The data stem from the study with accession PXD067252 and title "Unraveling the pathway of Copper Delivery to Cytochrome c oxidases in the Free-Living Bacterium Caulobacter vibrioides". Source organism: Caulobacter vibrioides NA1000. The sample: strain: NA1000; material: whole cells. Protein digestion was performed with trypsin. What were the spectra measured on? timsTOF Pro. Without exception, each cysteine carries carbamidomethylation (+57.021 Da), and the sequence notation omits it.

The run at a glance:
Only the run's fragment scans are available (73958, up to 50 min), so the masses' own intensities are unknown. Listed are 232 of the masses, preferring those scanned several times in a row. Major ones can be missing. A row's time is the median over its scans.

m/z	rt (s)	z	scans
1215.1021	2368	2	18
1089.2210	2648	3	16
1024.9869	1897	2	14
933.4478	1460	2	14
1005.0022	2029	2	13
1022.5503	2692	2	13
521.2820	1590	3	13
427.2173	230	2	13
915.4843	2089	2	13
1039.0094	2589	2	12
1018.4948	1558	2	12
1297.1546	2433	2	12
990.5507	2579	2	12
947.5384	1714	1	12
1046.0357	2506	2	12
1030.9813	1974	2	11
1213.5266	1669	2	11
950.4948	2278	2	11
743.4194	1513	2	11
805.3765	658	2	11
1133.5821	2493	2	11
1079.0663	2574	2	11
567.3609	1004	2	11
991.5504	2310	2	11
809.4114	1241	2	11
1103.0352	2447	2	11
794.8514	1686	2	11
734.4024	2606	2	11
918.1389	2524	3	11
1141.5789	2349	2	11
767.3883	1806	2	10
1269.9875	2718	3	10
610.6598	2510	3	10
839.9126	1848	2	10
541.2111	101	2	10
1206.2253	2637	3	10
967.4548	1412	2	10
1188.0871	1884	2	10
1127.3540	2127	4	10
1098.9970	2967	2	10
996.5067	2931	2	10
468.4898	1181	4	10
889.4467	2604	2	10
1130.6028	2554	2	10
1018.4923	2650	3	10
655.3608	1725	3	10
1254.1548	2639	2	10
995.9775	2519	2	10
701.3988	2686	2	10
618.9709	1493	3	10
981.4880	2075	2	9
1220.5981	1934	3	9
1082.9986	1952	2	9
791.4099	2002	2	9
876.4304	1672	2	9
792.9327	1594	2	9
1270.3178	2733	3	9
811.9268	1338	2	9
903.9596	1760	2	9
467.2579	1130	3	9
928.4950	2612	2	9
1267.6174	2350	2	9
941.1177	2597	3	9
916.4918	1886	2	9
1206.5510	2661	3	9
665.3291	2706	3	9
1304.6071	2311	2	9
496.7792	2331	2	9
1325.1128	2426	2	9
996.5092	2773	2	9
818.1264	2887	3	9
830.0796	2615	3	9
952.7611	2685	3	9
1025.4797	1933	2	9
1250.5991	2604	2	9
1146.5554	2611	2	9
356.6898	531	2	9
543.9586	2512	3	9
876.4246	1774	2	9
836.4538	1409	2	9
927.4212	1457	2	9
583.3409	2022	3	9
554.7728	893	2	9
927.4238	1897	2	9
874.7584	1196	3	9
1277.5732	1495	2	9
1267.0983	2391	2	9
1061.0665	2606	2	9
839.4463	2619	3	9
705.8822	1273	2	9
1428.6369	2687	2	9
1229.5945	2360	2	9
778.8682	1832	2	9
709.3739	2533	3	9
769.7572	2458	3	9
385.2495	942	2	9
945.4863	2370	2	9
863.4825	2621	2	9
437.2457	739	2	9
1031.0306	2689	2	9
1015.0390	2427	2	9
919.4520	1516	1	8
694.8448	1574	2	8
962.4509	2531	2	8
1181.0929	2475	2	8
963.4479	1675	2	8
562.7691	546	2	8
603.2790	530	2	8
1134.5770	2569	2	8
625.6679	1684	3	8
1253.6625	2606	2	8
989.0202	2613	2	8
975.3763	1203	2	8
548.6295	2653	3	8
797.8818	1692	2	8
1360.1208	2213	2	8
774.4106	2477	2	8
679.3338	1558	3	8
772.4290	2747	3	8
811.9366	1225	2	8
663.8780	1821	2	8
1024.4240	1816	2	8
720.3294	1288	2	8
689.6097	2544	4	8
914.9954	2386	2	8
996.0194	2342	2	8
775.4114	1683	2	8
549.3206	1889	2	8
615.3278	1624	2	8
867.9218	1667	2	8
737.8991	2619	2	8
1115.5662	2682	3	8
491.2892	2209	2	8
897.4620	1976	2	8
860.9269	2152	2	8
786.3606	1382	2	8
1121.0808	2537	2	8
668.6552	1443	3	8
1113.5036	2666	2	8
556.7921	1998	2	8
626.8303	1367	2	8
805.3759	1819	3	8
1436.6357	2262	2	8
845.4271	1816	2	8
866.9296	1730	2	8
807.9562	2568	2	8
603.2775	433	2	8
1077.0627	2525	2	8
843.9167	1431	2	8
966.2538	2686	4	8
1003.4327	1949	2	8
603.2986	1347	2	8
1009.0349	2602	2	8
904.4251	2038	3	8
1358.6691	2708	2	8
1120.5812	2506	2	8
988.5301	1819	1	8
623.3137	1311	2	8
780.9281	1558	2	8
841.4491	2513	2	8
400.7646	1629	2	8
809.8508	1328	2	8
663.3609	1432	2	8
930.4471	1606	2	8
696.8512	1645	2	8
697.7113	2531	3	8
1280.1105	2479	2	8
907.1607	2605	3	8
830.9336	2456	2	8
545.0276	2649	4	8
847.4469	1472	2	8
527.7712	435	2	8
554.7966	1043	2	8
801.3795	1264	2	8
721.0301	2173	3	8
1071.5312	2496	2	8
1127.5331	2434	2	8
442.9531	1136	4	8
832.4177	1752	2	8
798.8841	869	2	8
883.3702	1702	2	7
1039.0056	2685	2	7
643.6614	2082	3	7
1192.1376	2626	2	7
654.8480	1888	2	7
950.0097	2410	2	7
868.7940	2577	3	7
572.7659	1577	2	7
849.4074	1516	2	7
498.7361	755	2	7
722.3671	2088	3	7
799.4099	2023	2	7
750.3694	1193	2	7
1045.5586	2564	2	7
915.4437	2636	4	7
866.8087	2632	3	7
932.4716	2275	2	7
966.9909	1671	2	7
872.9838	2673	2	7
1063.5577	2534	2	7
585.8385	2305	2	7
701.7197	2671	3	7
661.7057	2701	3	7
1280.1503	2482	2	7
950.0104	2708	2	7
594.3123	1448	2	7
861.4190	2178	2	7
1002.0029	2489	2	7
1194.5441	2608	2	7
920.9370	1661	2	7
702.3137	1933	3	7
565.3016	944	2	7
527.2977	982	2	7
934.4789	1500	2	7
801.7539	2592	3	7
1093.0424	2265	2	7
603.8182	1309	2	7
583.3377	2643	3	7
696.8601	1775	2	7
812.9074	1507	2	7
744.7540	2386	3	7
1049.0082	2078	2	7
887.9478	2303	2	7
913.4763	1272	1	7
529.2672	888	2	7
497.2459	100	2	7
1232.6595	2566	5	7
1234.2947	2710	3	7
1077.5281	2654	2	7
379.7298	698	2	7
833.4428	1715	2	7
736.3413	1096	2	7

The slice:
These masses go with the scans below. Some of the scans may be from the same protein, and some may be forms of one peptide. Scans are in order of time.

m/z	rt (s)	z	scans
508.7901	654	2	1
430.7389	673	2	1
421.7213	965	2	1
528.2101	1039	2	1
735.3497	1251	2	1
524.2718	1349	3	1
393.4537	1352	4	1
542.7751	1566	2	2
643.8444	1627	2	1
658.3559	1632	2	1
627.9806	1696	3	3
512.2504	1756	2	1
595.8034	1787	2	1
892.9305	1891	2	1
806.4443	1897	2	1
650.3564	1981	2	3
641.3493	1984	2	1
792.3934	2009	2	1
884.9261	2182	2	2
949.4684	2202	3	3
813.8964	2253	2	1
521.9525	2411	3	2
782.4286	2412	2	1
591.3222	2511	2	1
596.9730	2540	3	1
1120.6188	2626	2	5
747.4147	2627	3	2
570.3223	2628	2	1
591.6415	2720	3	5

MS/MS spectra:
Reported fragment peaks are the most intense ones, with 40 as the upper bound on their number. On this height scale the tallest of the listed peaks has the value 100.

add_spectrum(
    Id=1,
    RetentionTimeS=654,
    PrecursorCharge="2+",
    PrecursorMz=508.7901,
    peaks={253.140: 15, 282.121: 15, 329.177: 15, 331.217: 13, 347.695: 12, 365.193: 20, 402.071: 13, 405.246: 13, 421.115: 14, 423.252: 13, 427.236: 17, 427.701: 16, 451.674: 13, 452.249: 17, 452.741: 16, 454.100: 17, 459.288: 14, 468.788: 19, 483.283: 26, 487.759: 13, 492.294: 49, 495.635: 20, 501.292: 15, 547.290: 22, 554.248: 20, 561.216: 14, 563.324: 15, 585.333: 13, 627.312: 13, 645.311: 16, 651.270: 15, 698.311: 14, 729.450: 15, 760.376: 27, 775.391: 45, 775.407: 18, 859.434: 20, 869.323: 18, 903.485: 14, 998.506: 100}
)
Top hit: IKEVDEKR
How sure: 90%
Other candidates: -
Protein: 3-hydroxy-3-methylglutaryl CoA synthase (CCNA_01498, A0A0H3C882)
What each peak is: 452.249 = y7++, 547.290 = y4, 585.333 = b5, 775.391 = y6, 903.485 = y7

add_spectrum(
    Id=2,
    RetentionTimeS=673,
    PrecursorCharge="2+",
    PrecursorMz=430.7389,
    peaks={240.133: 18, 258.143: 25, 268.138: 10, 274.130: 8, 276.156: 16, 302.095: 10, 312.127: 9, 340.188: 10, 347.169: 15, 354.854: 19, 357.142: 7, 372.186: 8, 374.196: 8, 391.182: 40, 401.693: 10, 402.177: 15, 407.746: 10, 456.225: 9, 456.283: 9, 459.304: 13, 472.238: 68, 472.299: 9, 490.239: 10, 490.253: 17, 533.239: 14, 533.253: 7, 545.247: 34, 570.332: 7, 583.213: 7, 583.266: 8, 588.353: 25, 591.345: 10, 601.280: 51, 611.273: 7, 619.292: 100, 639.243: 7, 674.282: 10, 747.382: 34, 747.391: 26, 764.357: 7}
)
Relative to scan 1, this peptide measures about 156.10 Da lighter. Moved by the same mass, divided by the ion's charge: that scan's y4 to 391.182 (y3 here), y6 to 619.292 (y5 here), y7 to 747.391 (y6 here), y7++ to 374.196 (y6++ here).
Top hit: IKEVDEK
How sure: 99%
Other candidates: -
Protein: 3-hydroxy-3-methylglutaryl CoA synthase (CCNA_01498, A0A0H3C882)
What each peak is: 258.143 = y2-H2O, 276.156 = y2, 374.196 = y6++, 391.182 = y3, 472.238 = y4-H2O, 490.253 = y4, 601.280 = y5-H2O, 619.292 = y5, 747.391 = y6

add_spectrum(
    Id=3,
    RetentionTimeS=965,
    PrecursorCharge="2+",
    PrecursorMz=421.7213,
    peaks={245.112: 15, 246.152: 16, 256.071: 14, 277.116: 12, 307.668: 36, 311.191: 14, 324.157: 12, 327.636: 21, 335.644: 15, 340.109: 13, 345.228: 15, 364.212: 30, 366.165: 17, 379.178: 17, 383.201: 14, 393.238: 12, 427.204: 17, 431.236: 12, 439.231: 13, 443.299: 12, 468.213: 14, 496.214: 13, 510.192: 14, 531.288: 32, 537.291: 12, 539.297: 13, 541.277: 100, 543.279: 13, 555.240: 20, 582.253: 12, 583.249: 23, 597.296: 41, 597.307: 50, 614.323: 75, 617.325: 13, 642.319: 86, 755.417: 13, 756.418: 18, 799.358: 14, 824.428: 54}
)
Top hit: unidentified

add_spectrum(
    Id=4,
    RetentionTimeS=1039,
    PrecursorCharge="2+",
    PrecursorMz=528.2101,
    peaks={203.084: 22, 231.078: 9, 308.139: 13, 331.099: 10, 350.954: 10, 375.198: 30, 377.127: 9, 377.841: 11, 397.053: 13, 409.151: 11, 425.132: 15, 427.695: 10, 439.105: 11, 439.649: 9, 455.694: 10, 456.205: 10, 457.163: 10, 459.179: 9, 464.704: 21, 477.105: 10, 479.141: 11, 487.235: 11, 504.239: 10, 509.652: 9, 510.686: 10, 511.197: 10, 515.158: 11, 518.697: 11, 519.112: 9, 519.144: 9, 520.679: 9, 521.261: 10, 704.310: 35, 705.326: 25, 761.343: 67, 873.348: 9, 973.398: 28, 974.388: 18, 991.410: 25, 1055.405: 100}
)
Top hit: M[Oxidation]M[Oxidation]GAEEAER
How sure: 99%
Other candidates: -
Protein: enoyl-CoA hydratase (CCNA_00006, A0A0H3C490)
What each peak is: 231.078 = b2-CH4SO, 308.139 = y5-H2O++, 375.198 = y3, 504.239 = y4, 704.310 = y6, 761.343 = y7

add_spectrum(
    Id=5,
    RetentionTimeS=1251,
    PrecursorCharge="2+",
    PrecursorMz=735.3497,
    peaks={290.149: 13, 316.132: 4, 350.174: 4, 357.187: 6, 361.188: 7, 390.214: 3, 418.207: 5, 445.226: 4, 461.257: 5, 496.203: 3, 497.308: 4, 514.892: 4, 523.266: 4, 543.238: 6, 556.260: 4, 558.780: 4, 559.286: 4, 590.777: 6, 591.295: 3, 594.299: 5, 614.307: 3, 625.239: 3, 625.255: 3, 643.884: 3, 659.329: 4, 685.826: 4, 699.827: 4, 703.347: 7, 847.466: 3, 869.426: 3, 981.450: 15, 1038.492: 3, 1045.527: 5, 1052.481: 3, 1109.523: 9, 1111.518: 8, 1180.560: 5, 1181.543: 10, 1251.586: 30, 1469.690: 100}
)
Top hit: AFAAGADIKEM[Oxidation]SDK
How sure: 99%
Other candidates: -
Protein: enoyl-CoA hydratase (CCNA_00006, A0A0H3C490)
What each peak is: 290.149 = b3, 361.188 = b4, 390.214 = a5, 418.207 = b5, 496.203 = y4, 558.780 = y11-CH4SO++, 559.286 = y11-CH4SO++ 13C, 590.777 = y11++, 625.255 = y5, 699.827 = y13++, 703.347 = parent-CH4SO++, 981.450 = y8, 1052.481 = y9, 1109.523 = y10, 1180.560 = y11, 1251.586 = y12, 1469.690 = parent

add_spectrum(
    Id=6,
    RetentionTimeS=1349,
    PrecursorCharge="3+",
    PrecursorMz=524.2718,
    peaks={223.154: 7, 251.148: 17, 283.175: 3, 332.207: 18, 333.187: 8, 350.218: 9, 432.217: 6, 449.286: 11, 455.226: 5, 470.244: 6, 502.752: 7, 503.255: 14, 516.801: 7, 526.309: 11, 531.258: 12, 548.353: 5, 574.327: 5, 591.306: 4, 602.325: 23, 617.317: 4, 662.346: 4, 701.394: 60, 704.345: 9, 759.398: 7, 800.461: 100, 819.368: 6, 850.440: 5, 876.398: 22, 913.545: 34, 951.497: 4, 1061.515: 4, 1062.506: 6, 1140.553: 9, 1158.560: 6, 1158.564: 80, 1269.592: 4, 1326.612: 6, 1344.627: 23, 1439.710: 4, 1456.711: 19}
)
Top hit: LLGEPGKGDSFHTGR
How sure: 99%
Other candidates: -
Protein: Membrane-bound aldehyde dehydrogenase, large subunit (CCNA_02352, A0A0H3CA84)
What each peak is: 283.175 = int. PGK, 333.187 = y3, 455.226 = int. PGKGD, 470.244 = y4, 502.752 = y9++, 531.258 = y10++, 617.317 = y5, 704.345 = y6, 819.368 = y7, 850.440 = b9-NH3, 876.398 = y8, 1061.515 = y10, 1140.553 = y11-H2O, 1158.564 = y11, 1269.592 = y12-H2O, 1326.612 = y13-H2O, 1344.627 = y13, 1439.710 = y14-H2O

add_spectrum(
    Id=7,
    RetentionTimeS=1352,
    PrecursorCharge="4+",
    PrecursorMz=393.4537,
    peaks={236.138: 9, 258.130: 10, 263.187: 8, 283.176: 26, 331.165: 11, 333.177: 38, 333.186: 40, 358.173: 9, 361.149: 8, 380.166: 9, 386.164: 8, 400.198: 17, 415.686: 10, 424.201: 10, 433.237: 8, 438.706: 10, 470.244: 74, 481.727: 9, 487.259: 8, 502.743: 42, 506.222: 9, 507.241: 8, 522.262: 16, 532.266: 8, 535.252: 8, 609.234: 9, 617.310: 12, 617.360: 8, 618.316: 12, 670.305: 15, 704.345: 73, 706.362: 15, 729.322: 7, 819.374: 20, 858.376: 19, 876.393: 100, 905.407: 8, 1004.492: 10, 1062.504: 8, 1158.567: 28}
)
Same neutral mass as scan 6, in a different charge state and at about the same time. Shared peaks include scan 6's y3, y4, y5, y6, y7, y8, y9++ and y11.
Top hit: LLGEPGKGDSFHTGR
How sure: 99%
Other candidates: -
Protein: Membrane-bound aldehyde dehydrogenase, large subunit (CCNA_02352, A0A0H3CA84)
What each peak is: 283.176 = int. PGK, 333.186 = y3, 358.173 = int. GKGD, 438.706 = y8++, 470.244 = y4, 502.743 = y9++, 522.262 = y10-H2O++, 617.310 = y5, 704.345 = y6, 819.374 = y7, 858.376 = y8-H2O, 876.393 = y8, 1004.492 = y9, 1158.567 = y11

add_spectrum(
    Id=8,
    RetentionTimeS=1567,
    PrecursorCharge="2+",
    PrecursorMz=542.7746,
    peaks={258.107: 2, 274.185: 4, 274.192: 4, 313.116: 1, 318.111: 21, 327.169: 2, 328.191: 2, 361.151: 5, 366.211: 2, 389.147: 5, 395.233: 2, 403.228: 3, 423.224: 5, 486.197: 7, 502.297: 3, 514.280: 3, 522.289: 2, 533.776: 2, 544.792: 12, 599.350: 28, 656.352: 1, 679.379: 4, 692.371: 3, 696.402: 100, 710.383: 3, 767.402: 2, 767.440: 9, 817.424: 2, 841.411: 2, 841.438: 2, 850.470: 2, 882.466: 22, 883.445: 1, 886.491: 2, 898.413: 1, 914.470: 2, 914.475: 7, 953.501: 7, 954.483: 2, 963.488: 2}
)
Top hit: MADAPPVEVR
How sure: 99%
Other candidates: -
Protein: Membrane-bound aldehyde dehydrogenase, large subunit (CCNA_02352, A0A0H3CA84)
What each peak is: 258.107 = int. ADA, 274.185 = y2, 318.111 = b3, 361.151 = a4, 389.147 = b4, 403.228 = y3, 423.224 = int. PPVE, 486.197 = b5, 502.297 = y4, 522.289 = int. PPVEV, 599.350 = y5, 679.379 = y6-NH3, 696.402 = y6, 767.440 = y7, 882.466 = y8, 953.501 = y9

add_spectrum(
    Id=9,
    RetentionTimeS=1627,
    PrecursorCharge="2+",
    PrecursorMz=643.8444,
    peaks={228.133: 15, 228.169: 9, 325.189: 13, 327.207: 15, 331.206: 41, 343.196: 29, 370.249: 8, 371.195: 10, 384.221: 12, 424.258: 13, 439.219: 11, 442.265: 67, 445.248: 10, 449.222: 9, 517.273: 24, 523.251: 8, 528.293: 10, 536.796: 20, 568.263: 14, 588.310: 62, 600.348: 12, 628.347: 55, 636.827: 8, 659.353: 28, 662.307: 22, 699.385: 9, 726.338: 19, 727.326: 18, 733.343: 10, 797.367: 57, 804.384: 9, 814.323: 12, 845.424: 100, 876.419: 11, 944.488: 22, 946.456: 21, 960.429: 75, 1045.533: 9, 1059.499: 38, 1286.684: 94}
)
Top hit: VDKVWAAADVGR
How sure: 99%
Other candidates: -
Protein: Membrane-bound aldehyde dehydrogenase, large subunit (CCNA_02352, A0A0H3CA84)
What each peak is: 228.169 = int. KV, 325.189 = b3-H2O, 331.206 = y3, 343.196 = b3, 424.258 = b4-H2O, 442.265 = b4, 517.273 = y5, 528.293 = y10-NH3++, 536.796 = y10++, 588.310 = y6, 600.348 = a5, 628.347 = b5, 659.353 = y7, 699.385 = b6, 845.424 = y8, 944.488 = y9, 1286.684 = parent
Further peaks fit a co-eluting peptide: LNVYASAEYEK, 2+, precursor 643.82. Ions: 228.133 = b2, 439.219 = y3, 568.263 = y4, 797.367 = y7, 960.429 = y8, 1059.499 = y9

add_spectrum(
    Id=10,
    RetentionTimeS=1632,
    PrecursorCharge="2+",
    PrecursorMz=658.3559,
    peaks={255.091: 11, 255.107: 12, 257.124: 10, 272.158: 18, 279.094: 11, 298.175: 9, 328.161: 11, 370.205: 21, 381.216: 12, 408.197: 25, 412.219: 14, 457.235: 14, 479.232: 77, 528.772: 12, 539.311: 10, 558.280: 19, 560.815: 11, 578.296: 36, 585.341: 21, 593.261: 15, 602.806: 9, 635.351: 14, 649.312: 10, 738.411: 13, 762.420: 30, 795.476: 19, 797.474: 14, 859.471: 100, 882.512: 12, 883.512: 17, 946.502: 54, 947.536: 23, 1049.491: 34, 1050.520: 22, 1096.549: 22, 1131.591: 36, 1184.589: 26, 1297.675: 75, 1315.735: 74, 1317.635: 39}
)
Top hit: IAGQSPLAVAM[Oxidation]NK
How sure: 99%
Other candidates: -
Protein: enoyl-CoA hydratase (CCNA_00006, A0A0H3C490)
What each peak is: 257.124 = int. AGQ, 298.175 = int. SPL, 370.205 = b4, 408.197 = y3, 457.235 = b5, 479.232 = y4, 528.772 = y10-H2O++, 578.296 = y5, 738.411 = b8, 762.420 = y7, 795.476 = y8-CH4SO, 859.471 = y8, 946.502 = y9, 1131.591 = y11, 1184.589 = y12-H2O

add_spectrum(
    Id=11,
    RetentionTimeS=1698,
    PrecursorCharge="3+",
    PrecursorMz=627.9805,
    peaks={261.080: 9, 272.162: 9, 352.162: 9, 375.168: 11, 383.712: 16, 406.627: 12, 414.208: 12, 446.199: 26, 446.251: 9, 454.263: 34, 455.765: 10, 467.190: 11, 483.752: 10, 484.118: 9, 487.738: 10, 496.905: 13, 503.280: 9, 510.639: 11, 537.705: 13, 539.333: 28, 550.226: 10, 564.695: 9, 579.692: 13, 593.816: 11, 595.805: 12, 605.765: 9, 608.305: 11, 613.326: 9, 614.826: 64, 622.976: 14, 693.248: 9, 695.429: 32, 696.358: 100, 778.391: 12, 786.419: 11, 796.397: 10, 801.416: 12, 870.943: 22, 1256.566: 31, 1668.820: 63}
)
Top hit: AAANYYGYTPDRPIPGR
How sure: 90%
Other candidates: -
Protein: DUF2939 domain-containing protein (CCNA_00039, A0A0H3C4C3)
What each peak is: 454.263 = y8++, 539.333 = y5, 614.826 = y11++, 695.429 = y6, 696.358 = y12++, 1668.820 = y14

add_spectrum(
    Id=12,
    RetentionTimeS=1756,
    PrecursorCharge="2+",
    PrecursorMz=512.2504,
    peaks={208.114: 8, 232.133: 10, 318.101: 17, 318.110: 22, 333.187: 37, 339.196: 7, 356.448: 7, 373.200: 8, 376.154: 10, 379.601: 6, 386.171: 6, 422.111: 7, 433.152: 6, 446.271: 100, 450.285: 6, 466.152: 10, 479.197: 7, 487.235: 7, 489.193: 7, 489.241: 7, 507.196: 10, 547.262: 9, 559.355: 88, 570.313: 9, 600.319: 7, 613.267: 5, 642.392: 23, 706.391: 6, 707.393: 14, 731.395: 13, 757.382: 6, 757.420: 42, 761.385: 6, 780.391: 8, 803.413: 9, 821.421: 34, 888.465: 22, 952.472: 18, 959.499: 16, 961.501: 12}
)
Top hit: AMDM[Oxidation]ILTGR
How sure: 99%
Other candidates: -
Protein: enoyl-CoA hydratase (CCNA_00006, A0A0H3C490)
What each peak is: 318.110 = b3, 333.187 = y3, 376.154 = int. DM[Oxidation]I, 446.271 = y4, 507.196 = int. MDM[Oxidation]I, 559.355 = y5, 642.392 = y6-CH4SO, 706.391 = y6, 757.420 = y7-CH4SO, 803.413 = y7-H2O, 821.421 = y7

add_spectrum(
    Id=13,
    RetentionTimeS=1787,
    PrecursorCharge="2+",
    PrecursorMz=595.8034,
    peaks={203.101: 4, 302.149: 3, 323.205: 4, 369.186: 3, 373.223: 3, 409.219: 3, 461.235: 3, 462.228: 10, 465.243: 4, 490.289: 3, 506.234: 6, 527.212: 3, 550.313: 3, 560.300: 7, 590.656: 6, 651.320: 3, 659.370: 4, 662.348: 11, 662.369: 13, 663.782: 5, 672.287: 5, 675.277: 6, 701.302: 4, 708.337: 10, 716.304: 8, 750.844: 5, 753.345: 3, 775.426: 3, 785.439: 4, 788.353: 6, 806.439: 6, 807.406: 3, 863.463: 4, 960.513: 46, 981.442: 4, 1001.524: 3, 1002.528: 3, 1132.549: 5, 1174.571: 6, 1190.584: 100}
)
Top hit: TEPGFVVDAAGK
How sure: 99%
Other candidates: -
Protein: Membrane-bound aldehyde dehydrogenase, large subunit (CCNA_02352, A0A0H3CA84)
What each peak is: 203.101 = a2, 302.149 = int. PGF, 461.235 = y5, 560.300 = y6, 659.370 = y7, 806.439 = y8, 863.463 = y9, 960.513 = y10
Further peaks fit a co-eluting peptide: EVVHPPKPELSLSEAR, 3+, precursor 596.66. Ions: 462.228 = y4, 465.243 = b4, 662.348 = y6, 775.426 = y7, 1001.524 = y9

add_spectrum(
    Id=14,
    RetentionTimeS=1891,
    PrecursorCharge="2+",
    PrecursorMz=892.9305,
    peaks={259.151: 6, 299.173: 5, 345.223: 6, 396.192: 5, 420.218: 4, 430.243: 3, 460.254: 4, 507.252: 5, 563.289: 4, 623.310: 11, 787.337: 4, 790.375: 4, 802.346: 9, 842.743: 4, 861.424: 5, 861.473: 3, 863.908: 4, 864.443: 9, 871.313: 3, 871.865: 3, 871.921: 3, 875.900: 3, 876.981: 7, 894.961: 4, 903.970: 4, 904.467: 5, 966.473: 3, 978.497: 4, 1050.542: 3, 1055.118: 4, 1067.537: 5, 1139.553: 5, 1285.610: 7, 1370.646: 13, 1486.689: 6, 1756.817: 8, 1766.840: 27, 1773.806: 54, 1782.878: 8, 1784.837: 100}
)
Top hit: QVAGGSM[Oxidation]ATTLEYDGLR
How sure: 90%
Other candidates: -
Protein: Membrane-bound aldehyde dehydrogenase, large subunit (CCNA_02352, A0A0H3CA84)
What each peak is: 299.173 = b3, 345.223 = y3, 396.192 = b5-NH3, 460.254 = y4, 623.310 = y5, 802.346 = b9-NH3, 966.473 = y8, 1067.537 = y9, 1285.610 = y11, 1486.689 = y14

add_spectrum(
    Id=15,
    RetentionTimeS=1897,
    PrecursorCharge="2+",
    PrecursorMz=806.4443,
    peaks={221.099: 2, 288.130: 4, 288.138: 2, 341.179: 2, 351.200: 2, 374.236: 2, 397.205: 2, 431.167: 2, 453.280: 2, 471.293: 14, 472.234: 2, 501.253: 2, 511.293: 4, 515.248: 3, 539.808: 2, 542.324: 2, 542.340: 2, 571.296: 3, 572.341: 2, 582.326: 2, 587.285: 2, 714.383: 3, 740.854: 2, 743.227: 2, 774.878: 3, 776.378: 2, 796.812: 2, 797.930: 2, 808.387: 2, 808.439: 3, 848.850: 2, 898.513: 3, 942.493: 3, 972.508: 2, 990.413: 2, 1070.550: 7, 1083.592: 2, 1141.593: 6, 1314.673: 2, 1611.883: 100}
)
Top hit: KAVTEANAWVAPNLK
How sure: 90%
Other candidates: -
Protein: 3-hydroxy-3-methylglutaryl CoA synthase (CCNA_01498, A0A0H3C882)
What each peak is: 374.236 = y3, 453.280 = y4-H2O, 471.293 = y4, 511.293 = b5-H2O, 542.324 = y5, 571.296 = b11++, 582.326 = b6-H2O, 714.383 = b7, 797.930 = parent-NH3++, 898.513 = y8, 1070.550 = b10, 1083.592 = y10, 1141.593 = b11, 1611.883 = parent

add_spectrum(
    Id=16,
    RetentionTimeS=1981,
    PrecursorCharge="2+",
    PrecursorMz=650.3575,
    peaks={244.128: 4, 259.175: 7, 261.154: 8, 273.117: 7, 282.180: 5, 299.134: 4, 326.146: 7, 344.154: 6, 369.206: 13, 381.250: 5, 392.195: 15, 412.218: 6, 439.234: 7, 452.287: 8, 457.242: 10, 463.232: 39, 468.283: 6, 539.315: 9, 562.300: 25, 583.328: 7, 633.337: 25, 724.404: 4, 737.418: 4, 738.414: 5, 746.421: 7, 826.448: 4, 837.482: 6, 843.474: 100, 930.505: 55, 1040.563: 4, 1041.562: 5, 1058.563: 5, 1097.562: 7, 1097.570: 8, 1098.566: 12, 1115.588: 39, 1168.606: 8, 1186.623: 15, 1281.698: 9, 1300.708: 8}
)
Relative to scan 10, the neutral mass is about 16.00 Da lighter. Shared peaks include that scan's b5 and b8. Shifted by that mass: scan 10's y3 to 392.195, y4 to 463.232, y5 to 562.300, y7 to 746.421, y8 to 843.474.
Top hit: IAGQSPLAVAMNK
How sure: 99%
Other candidates: -
Protein: enoyl-CoA hydratase (CCNA_00006, A0A0H3C490)
What each peak is: 244.128 = y2-NH3, 261.154 = y2, 273.117 = int. GQS, 282.180 = int. PLA, 344.154 = int. AGQS, 381.250 = int. PLAV, 392.195 = y3, 452.287 = int. PLAVA, 457.242 = b5, 463.232 = y4, 562.300 = y5, 583.328 = int. PLAVAM, 633.337 = y6, 738.414 = b8, 746.421 = y7, 826.448 = y8-NH3, 837.482 = b9, 843.474 = y8, 930.505 = y9, 1040.563 = y10-H2O, 1041.562 = y10-H2O 13C, 1058.563 = y10, 1097.570 = y11-H2O, 1098.566 = y11-NH3, 1115.588 = y11, 1168.606 = y12-H2O, 1186.623 = y12

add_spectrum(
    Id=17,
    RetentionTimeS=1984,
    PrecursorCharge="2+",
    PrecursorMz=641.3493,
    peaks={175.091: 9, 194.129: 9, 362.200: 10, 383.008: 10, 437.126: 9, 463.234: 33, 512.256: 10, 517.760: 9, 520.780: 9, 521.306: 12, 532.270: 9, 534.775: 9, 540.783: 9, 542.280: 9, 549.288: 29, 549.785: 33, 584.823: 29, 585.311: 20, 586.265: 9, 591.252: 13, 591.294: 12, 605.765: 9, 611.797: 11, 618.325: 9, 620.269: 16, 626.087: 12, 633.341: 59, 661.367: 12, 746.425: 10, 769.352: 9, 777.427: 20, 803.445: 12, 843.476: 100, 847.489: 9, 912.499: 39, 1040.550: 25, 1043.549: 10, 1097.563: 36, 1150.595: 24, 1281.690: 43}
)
Relative to scan 16, the neutral mass is about 18.02 Da lighter. Recurring here: that scan's y4, y6, y7 and y8. Moved by the same mass: scan 16's y9 to 912.499, y10 to 1040.550, y11 to 1097.563.
Top hit: IAGQS[Dehydrated]PLAVAMNK
How sure: 90%
Other candidates: -
Protein: enoyl-CoA hydratase (CCNA_00006, A0A0H3C490)
What each peak is: 463.234 = y4, 520.780 = y10++, 540.783 = y11-NH3++, 549.288 = y11++, 549.785 = y11++ 13C, 633.341 = y6, 746.425 = y7, 843.476 = y8, 912.499 = y9, 1040.550 = y10, 1097.563 = y11, 1150.595 = y12-H2O

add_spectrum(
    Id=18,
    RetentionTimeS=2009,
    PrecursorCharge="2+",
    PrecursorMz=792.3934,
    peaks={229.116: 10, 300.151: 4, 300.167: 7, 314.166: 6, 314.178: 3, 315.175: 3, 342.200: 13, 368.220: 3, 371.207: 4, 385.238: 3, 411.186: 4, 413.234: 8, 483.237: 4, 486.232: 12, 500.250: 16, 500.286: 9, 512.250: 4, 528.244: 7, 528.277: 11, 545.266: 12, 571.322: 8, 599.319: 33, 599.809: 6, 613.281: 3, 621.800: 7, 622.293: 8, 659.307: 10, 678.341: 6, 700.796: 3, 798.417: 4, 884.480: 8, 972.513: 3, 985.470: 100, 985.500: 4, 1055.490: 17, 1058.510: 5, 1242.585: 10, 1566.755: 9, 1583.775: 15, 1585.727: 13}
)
Top hit: VEIWAPTQNPESGR
How sure: 90%
Other candidates: -
Protein: Membrane-bound aldehyde dehydrogenase, large subunit (CCNA_02352, A0A0H3CA84)
What each peak is: 229.116 = b2, 342.200 = b3, 371.207 = int. IWA, 500.250 = int. EIWA, 500.286 = a4, 528.244 = y5-NH3, 528.277 = b4, 545.266 = y5, 571.322 = a5, 599.319 = b5, 613.281 = y11-NH3++, 621.800 = y11++, 659.307 = y6, 678.341 = y12++, 985.470 = y9, 1242.585 = y11, 1583.775 = parent

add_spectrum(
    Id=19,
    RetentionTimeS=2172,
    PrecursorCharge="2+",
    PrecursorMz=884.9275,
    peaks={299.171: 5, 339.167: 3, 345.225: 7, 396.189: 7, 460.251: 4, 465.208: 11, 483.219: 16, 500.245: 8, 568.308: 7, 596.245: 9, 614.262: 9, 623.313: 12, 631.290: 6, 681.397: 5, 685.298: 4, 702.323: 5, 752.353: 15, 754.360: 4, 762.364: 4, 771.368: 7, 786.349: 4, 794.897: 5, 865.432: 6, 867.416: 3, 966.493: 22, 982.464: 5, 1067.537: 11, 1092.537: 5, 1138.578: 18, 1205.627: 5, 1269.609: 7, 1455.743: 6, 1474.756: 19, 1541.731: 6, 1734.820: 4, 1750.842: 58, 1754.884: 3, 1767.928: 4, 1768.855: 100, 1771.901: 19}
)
Compared with scan 14, this peptide measures about 16.01 Da lighter. The peaks in common include scan 14's b3, y3, y4, y5, y8 and y9. Shifted by that mass: that scan's y11 to 1269.609.
Top hit: QVAGGSMATTLEYDGLR
How sure: 99%
Other candidates: -
Protein: Membrane-bound aldehyde dehydrogenase, large subunit (CCNA_02352, A0A0H3CA84)
What each peak is: 299.171 = b3, 339.167 = b4-NH3, 345.225 = y3, 396.189 = b5-NH3, 460.251 = y4, 483.219 = b6-NH3, 500.245 = b6, 614.262 = b7-NH3, 623.313 = y5, 631.290 = b7, 685.298 = b8-NH3, 702.323 = b8, 752.353 = y6, 762.364 = y15-H2O++, 771.368 = y15++, 786.349 = b9-NH3, 865.432 = y7, 966.493 = y8, 1067.537 = y9, 1138.578 = y10, 1269.609 = y11, 1541.731 = y15, 1768.855 = parent

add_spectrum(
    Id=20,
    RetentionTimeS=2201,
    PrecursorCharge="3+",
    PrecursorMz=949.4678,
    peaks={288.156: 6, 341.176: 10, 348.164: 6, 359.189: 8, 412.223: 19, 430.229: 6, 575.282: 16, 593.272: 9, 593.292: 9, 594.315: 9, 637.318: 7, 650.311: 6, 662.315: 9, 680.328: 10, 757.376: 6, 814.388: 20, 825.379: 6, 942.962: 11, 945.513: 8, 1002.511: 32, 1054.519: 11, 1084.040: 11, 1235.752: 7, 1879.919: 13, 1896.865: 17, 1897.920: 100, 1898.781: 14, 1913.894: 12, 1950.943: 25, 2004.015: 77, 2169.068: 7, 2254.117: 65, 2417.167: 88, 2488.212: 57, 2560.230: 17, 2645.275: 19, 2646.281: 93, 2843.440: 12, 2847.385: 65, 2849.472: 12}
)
Top hit: TVSAAYSYPFIAHAALEPQNCTAHVK
How sure: 90%
Other candidates: -
Protein: Membrane-bound aldehyde dehydrogenase, large subunit (CCNA_02352, A0A0H3CA84)
What each peak is: 288.156 = b3, 341.176 = b4-H2O, 359.189 = b4, 412.223 = b5-H2O, 430.229 = b5, 575.282 = b6-H2O, 593.292 = b6, 662.315 = b7-H2O, 680.328 = b7, 825.379 = b8-H2O, 1002.511 = y18++, 1054.519 = y9, 1084.040 = y19++, 2004.015 = y18, 2254.117 = y20, 2417.167 = y21, 2488.212 = y22, 2646.281 = y24

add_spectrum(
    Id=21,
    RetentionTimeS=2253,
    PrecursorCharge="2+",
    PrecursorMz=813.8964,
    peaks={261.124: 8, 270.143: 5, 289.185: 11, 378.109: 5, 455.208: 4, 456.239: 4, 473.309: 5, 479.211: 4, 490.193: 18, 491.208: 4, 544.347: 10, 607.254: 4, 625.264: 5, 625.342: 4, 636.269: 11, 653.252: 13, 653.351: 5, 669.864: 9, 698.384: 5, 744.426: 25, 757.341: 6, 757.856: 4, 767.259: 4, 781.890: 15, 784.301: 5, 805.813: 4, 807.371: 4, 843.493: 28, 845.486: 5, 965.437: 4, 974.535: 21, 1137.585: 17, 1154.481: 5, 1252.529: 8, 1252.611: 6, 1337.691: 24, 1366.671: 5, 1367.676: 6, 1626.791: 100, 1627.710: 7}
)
Top hit: LM[Oxidation]NDYMVEAAAIAAK
How sure: 99%
Other candidates: -
Protein: Membrane-bound aldehyde dehydrogenase, large subunit (CCNA_02352, A0A0H3CA84)
What each peak is: 261.124 = b2, 289.185 = y3, 473.309 = y5, 490.193 = b4, 544.347 = y6, 625.264 = a5, 653.252 = b5, 744.426 = y8, 757.341 = y14++, 767.259 = b6-NH3, 781.890 = parent-CH4SO++, 784.301 = b6, 843.493 = y9, 974.535 = y10, 1137.585 = y11, 1154.481 = b10, 1252.611 = y12, 1366.671 = y13, 1367.676 = y13 13C

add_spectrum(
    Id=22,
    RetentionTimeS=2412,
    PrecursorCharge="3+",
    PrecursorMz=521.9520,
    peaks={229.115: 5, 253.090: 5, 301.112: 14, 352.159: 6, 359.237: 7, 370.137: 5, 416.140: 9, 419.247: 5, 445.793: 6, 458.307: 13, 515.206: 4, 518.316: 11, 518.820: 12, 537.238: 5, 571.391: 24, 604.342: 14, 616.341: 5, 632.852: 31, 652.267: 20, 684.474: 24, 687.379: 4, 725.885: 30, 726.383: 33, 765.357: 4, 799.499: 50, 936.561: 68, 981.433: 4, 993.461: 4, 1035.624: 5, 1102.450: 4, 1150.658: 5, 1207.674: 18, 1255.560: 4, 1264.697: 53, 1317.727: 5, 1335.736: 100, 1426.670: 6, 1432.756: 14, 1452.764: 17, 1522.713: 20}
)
Top hit: LDAGGDVHDLLVAIR
How sure: 99%
Other candidates: -
Protein: DUF2939 domain-containing protein (CCNA_00039, A0A0H3C4C3)
What each peak is: 229.115 = b2, 253.090 = int. HD, 301.112 = int. DAGG, 352.159 = int. DVH, 359.237 = y3, 458.307 = y4, 518.316 = y9++, 518.820 = y9++ 13C, 571.391 = y5, 604.342 = y11++, 632.852 = y12++, 684.474 = y6, 725.885 = y14++, 726.383 = y14++ 13C, 765.357 = b8, 799.499 = y7, 936.561 = y8, 993.461 = b10, 1035.624 = y9, 1150.658 = y10, 1207.674 = y11, 1264.697 = y12, 1317.727 = y13-H2O, 1335.736 = y13, 1432.756 = y14-H2O

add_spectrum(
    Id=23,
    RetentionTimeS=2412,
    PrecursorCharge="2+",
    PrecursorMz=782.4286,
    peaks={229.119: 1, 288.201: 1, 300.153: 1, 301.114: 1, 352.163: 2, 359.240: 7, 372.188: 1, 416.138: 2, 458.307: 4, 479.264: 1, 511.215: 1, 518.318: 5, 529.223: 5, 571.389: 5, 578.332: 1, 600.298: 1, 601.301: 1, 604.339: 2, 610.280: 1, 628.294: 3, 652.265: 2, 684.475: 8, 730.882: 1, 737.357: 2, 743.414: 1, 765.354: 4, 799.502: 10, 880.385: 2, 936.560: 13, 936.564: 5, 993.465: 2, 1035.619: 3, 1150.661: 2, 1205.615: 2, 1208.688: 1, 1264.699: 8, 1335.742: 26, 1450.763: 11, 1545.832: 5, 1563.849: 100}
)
Same neutral mass as scan 22, in a different charge state and at about the same time. Recurring here: scan 22's y7, y8, y9, y9++, y10, y11++, y12 and y13.
Top hit: LDAGGDVHDLLVAIR
How sure: 99%
Other candidates: -
Protein: DUF2939 domain-containing protein (CCNA_00039, A0A0H3C4C3)
What each peak is: 229.119 = b2, 288.201 = y2, 300.153 = b3, 301.114 = int. DAGG, 352.163 = int. DVH, 359.240 = y3, 458.307 = y4, 479.264 = int. HDLL, 511.215 = b6-H2O, 518.318 = y9++, 529.223 = b6, 571.389 = y5, 600.298 = a7, 604.339 = y11++, 610.280 = b7-H2O, 628.294 = b7, 684.475 = y6, 737.357 = a8, 765.354 = b8, 799.502 = y7, 880.385 = b9, 936.564 = y8, 993.465 = b10, 1035.619 = y9, 1150.661 = y10, 1205.615 = b12, 1264.699 = y12, 1335.742 = y13, 1450.763 = y14, 1563.849 = parent

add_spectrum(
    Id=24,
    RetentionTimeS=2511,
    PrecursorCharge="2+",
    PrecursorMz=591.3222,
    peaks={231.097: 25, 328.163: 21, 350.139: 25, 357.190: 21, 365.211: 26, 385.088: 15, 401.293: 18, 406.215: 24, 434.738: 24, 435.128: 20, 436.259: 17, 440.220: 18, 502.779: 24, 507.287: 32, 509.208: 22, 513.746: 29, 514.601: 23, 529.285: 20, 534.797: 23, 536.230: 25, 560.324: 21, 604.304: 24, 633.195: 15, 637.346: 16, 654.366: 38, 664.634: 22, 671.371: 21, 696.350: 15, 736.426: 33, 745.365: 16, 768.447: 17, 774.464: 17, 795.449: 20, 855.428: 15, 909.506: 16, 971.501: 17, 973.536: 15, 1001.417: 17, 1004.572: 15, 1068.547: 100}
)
Top hit: LPGM[Oxidation]LFAAFAK
How sure: 99%
Other candidates: -
Protein: Membrane-bound aldehyde dehydrogenase, large subunit (CCNA_02352, A0A0H3CA84)
What each peak is: 365.211 = y3, 436.259 = y4, 507.287 = y5, 637.346 = y6-NH3, 654.366 = y6, 971.501 = y9, 1068.547 = y10

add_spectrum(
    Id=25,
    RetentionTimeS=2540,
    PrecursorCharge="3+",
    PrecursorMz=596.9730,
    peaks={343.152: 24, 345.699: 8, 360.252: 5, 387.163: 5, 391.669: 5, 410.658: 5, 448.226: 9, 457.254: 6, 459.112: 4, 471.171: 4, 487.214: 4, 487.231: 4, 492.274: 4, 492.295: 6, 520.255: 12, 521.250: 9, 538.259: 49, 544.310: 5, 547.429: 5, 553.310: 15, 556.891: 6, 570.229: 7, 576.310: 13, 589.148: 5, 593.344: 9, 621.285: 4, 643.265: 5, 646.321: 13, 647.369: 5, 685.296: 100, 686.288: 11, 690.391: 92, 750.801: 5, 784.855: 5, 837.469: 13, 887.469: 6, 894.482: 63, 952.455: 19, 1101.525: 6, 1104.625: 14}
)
Top hit: HDVSVM[Oxidation]PLGFPTGFLR
How sure: 90%
Other candidates: -
Protein: Membrane-bound aldehyde dehydrogenase, large subunit (CCNA_02352, A0A0H3CA84)
What each peak is: 343.152 = b6++, 345.699 = y6++, 448.226 = b8++, 492.295 = y4, 520.255 = b5-H2O, 538.259 = b5, 544.310 = y10-NH3++, 576.310 = y5-NH3, 593.344 = y5, 685.296 = b6, 690.391 = y6, 837.469 = y7, 894.482 = y8, 952.455 = b9, 1104.625 = y10

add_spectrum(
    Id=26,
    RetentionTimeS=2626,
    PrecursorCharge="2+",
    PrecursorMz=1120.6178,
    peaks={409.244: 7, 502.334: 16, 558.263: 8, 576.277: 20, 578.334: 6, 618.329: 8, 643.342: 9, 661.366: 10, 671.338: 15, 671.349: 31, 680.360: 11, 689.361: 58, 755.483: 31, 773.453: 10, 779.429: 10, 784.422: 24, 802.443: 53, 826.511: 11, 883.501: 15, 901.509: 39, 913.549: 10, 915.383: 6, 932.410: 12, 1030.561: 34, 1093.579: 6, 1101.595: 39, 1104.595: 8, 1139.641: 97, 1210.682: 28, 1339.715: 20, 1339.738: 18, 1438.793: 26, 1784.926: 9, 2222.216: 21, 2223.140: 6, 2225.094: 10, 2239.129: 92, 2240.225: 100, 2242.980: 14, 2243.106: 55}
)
Top hit: AQFQTLIVEAPESAPGVTLIR
How sure: 99%
Other candidates: -
Protein: enoyl-CoA hydratase (CCNA_00006, A0A0H3C490)
What each peak is: 502.334 = y4, 558.263 = b5-H2O, 576.277 = b5, 661.366 = y13-H2O++, 671.349 = b6-H2O, 689.361 = b6, 755.483 = y7, 784.422 = b7-H2O, 802.443 = b7, 826.511 = y8, 883.501 = y17++, 901.509 = b8, 913.549 = y9, 1030.561 = b9, 1101.595 = b10, 1139.641 = y11, 1210.682 = y12, 1339.715 = y13, 1438.793 = y14, 2240.225 = parent

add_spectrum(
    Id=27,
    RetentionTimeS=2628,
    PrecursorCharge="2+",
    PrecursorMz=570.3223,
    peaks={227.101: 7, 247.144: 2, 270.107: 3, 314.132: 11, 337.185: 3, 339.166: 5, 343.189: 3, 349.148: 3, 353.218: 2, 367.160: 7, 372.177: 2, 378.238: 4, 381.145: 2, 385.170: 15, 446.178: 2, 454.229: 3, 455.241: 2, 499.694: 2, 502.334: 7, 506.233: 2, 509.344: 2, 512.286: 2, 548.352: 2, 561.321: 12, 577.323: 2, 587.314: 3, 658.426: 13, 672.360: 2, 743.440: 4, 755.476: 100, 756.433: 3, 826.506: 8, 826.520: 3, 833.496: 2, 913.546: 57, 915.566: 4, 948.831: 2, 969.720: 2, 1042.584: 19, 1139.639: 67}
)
Relative to scan 26, this peptide measures about 1100.59 Da lighter. The peaks in common include scan 26's y4, y7, y8 and y9.
Top hit: PESAPGVTLIR
How sure: 99%
Other candidates: -
Protein: enoyl-CoA hydratase (CCNA_00006, A0A0H3C490)
What each peak is: 227.101 = b2, 314.132 = b3, 367.160 = b4-H2O, 378.238 = y7++, 385.170 = b4, 502.334 = y4, 561.321 = parent-H2O++, 658.426 = y6, 755.476 = y7, 826.520 = y8, 913.546 = y9, 1042.584 = y10, 1139.639 = parent

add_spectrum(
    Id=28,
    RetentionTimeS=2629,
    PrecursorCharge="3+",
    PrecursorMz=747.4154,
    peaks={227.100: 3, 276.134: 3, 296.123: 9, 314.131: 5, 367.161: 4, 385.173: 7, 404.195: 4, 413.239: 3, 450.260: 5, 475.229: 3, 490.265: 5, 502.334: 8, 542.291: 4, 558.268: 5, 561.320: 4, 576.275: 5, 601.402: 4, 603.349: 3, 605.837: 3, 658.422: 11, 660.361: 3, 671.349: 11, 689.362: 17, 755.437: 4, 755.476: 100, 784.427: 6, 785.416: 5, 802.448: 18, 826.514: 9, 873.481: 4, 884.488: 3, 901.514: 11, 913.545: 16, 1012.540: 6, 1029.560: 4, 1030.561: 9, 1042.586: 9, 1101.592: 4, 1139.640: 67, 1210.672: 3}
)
Same neutral mass as scan 26, in a different charge state and at about the same time. Shared peaks include scan 26's b9, b10, y4, y7, y8, y9, y11 and y12.
Top hit: AQFQTLIVEAPESAPGVTLIR
How sure: 99%
Other candidates: -
Protein: enoyl-CoA hydratase (CCNA_00006, A0A0H3C490)
What each peak is: 227.100 = int. PE, 276.134 = int. QF, 385.173 = int. APES, 404.195 = int. QFQ, 413.239 = int. IVEA, 475.229 = b4, 490.265 = int. FQTL, 502.334 = y4, 558.268 = b5-H2O, 561.320 = y11-H2O++, 576.275 = b5, 601.402 = y5, 605.837 = y12++, 658.422 = y6, 671.349 = b6-H2O, 689.362 = b6, 755.476 = y7, 784.427 = b7-H2O, 785.416 = b7-NH3, 802.448 = b7, 826.514 = y8, 884.488 = b8-NH3, 901.514 = b8, 913.545 = y9, 1012.540 = b9-H2O, 1030.561 = b9, 1042.586 = y10, 1101.592 = b10, 1139.640 = y11, 1210.672 = y12

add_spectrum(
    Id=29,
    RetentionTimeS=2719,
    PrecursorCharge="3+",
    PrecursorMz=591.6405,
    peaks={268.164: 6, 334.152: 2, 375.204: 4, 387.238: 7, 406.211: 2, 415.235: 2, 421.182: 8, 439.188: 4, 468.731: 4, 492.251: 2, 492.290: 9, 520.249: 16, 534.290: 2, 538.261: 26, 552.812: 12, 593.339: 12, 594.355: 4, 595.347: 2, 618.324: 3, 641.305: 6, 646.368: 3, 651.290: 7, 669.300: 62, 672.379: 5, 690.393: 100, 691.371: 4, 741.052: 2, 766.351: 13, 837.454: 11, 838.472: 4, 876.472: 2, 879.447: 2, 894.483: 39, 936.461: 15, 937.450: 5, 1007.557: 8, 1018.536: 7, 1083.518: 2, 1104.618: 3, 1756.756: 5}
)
Compared with scan 25, the neutral mass is about 16.00 Da lighter. The peaks in common include scan 25's b5, y4, y5, y6, y7, y8 and y10. Shifted by that mass: that scan's b6 to 669.300, b9 to 936.461.
Top hit: HDVSVMPLGFPTGFLR
How sure: 99%
Other candidates: -
Protein: Membrane-bound aldehyde dehydrogenase, large subunit (CCNA_02352, A0A0H3CA84)
What each peak is: 268.164 = int. PLG, 334.152 = b3-H2O, 415.235 = int. PLGF, 421.182 = b4-H2O, 439.188 = b4, 468.731 = b9++, 492.290 = y4, 520.249 = b5-H2O, 538.261 = b5, 552.812 = y10++, 593.339 = y5, 618.324 = y11++, 641.305 = a6, 651.290 = b6-H2O, 669.300 = b6, 672.379 = y6-H2O, 690.393 = y6, 766.351 = b7, 837.454 = y7, 876.472 = y8-H2O, 879.447 = b8, 894.483 = y8, 936.461 = b9, 1007.557 = y9, 1083.518 = b10, 1104.618 = y10

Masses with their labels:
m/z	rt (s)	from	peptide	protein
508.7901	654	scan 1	IKEVDEKR	3-hydroxy-3-methylglutaryl CoA synthase (A0A0H3C882)
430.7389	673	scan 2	IKEVDEK	3-hydroxy-3-methylglutaryl CoA synthase (A0A0H3C882)
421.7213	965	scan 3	no label	-
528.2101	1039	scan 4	M[Oxidation]M[Oxidation]GAEEAER	enoyl-CoA hydratase (A0A0H3C490)
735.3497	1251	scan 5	AFAAGADIKEM[Oxidation]SDK	enoyl-CoA hydratase (A0A0H3C490)
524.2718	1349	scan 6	LLGEPGKGDSFHTGR	Membrane-bound aldehyde dehydrogenase, large subunit (A0A0H3CA84)
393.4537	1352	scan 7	LLGEPGKGDSFHTGR	Membrane-bound aldehyde dehydrogenase, large subunit (A0A0H3CA84)
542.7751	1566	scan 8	MADAPPVEVR	Membrane-bound aldehyde dehydrogenase, large subunit (A0A0H3CA84)
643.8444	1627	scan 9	VDKVWAAADVGR	Membrane-bound aldehyde dehydrogenase, large subunit (A0A0H3CA84)
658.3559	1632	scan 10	IAGQSPLAVAM[Oxidation]NK	enoyl-CoA hydratase (A0A0H3C490)
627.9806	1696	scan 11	AAANYYGYTPDRPIPGR	DUF2939 domain-containing protein (A0A0H3C4C3)
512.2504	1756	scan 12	AMDM[Oxidation]ILTGR	enoyl-CoA hydratase (A0A0H3C490)
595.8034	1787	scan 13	TEPGFVVDAAGK	Membrane-bound aldehyde dehydrogenase, large subunit (A0A0H3CA84)
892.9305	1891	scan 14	QVAGGSM[Oxidation]ATTLEYDGLR	Membrane-bound aldehyde dehydrogenase, large subunit (A0A0H3CA84)
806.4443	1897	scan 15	KAVTEANAWVAPNLK	3-hydroxy-3-methylglutaryl CoA synthase (A0A0H3C882)
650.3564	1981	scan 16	IAGQSPLAVAMNK	enoyl-CoA hydratase (A0A0H3C490)
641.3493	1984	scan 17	IAGQS[Dehydrated]PLAVAMNK	enoyl-CoA hydratase (A0A0H3C490)
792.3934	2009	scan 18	VEIWAPTQNPESGR	Membrane-bound aldehyde dehydrogenase, large subunit (A0A0H3CA84)
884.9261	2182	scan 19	QVAGGSMATTLEYDGLR	Membrane-bound aldehyde dehydrogenase, large subunit (A0A0H3CA84)
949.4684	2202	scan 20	TVSAAYSYPFIAHAALEPQNCTAHVK	Membrane-bound aldehyde dehydrogenase, large subunit (A0A0H3CA84)
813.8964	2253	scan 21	LM[Oxidation]NDYMVEAAAIAAK	Membrane-bound aldehyde dehydrogenase, large subunit (A0A0H3CA84)
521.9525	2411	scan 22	LDAGGDVHDLLVAIR	DUF2939 domain-containing protein (A0A0H3C4C3)
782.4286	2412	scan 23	LDAGGDVHDLLVAIR	DUF2939 domain-containing protein (A0A0H3C4C3)
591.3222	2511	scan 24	LPGM[Oxidation]LFAAFAK	Membrane-bound aldehyde dehydrogenase, large subunit (A0A0H3CA84)
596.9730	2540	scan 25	HDVSVM[Oxidation]PLGFPTGFLR	Membrane-bound aldehyde dehydrogenase, large subunit (A0A0H3CA84)
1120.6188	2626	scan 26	AQFQTLIVEAPESAPGVTLIR	enoyl-CoA hydratase (A0A0H3C490)
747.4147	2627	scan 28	AQFQTLIVEAPESAPGVTLIR	enoyl-CoA hydratase (A0A0H3C490)
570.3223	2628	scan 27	PESAPGVTLIR	enoyl-CoA hydratase (A0A0H3C490)
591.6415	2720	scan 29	HDVSVMPLGFPTGFLR	Membrane-bound aldehyde dehydrogenase, large subunit (A0A0H3CA84)

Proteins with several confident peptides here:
- Scans 1, 2 and 15: 3 peptides of 3-hydroxy-3-methylglutaryl CoA synthase (CCNA_01498, A0A0H3C882). These scans cover residues 19-33 and 456-463 of its 488 residues.
- Scans 4, 5, 10, 12, 16, 17, 26, 27 and 28: 6 peptides of enoyl-CoA hydratase (CCNA_00006, A0A0H3C490). These scans cover residues 2-22, 64-77, 160-177 and 201-213 of its 262 residues.
- Scans 6, 7, 8, 9, 13, 14, 18, 19, 20, 21, 24, 25 and 29: 10 peptides of Membrane-bound aldehyde dehydrogenase, large subunit (CCNA_02352, A0A0H3CA84). These scans cover residues 102-118, 145-156, 215-225, 332-357, 361-374, 403-417, 492-507, 546-560, 611-622 and 670-679 of its 724 residues.
- Scans 11, 22 and 23: 2 peptides of DUF2939 domain-containing protein (CCNA_00039, A0A0H3C4C3). These scans cover residues 27-41 and 106-122 of its 172 residues.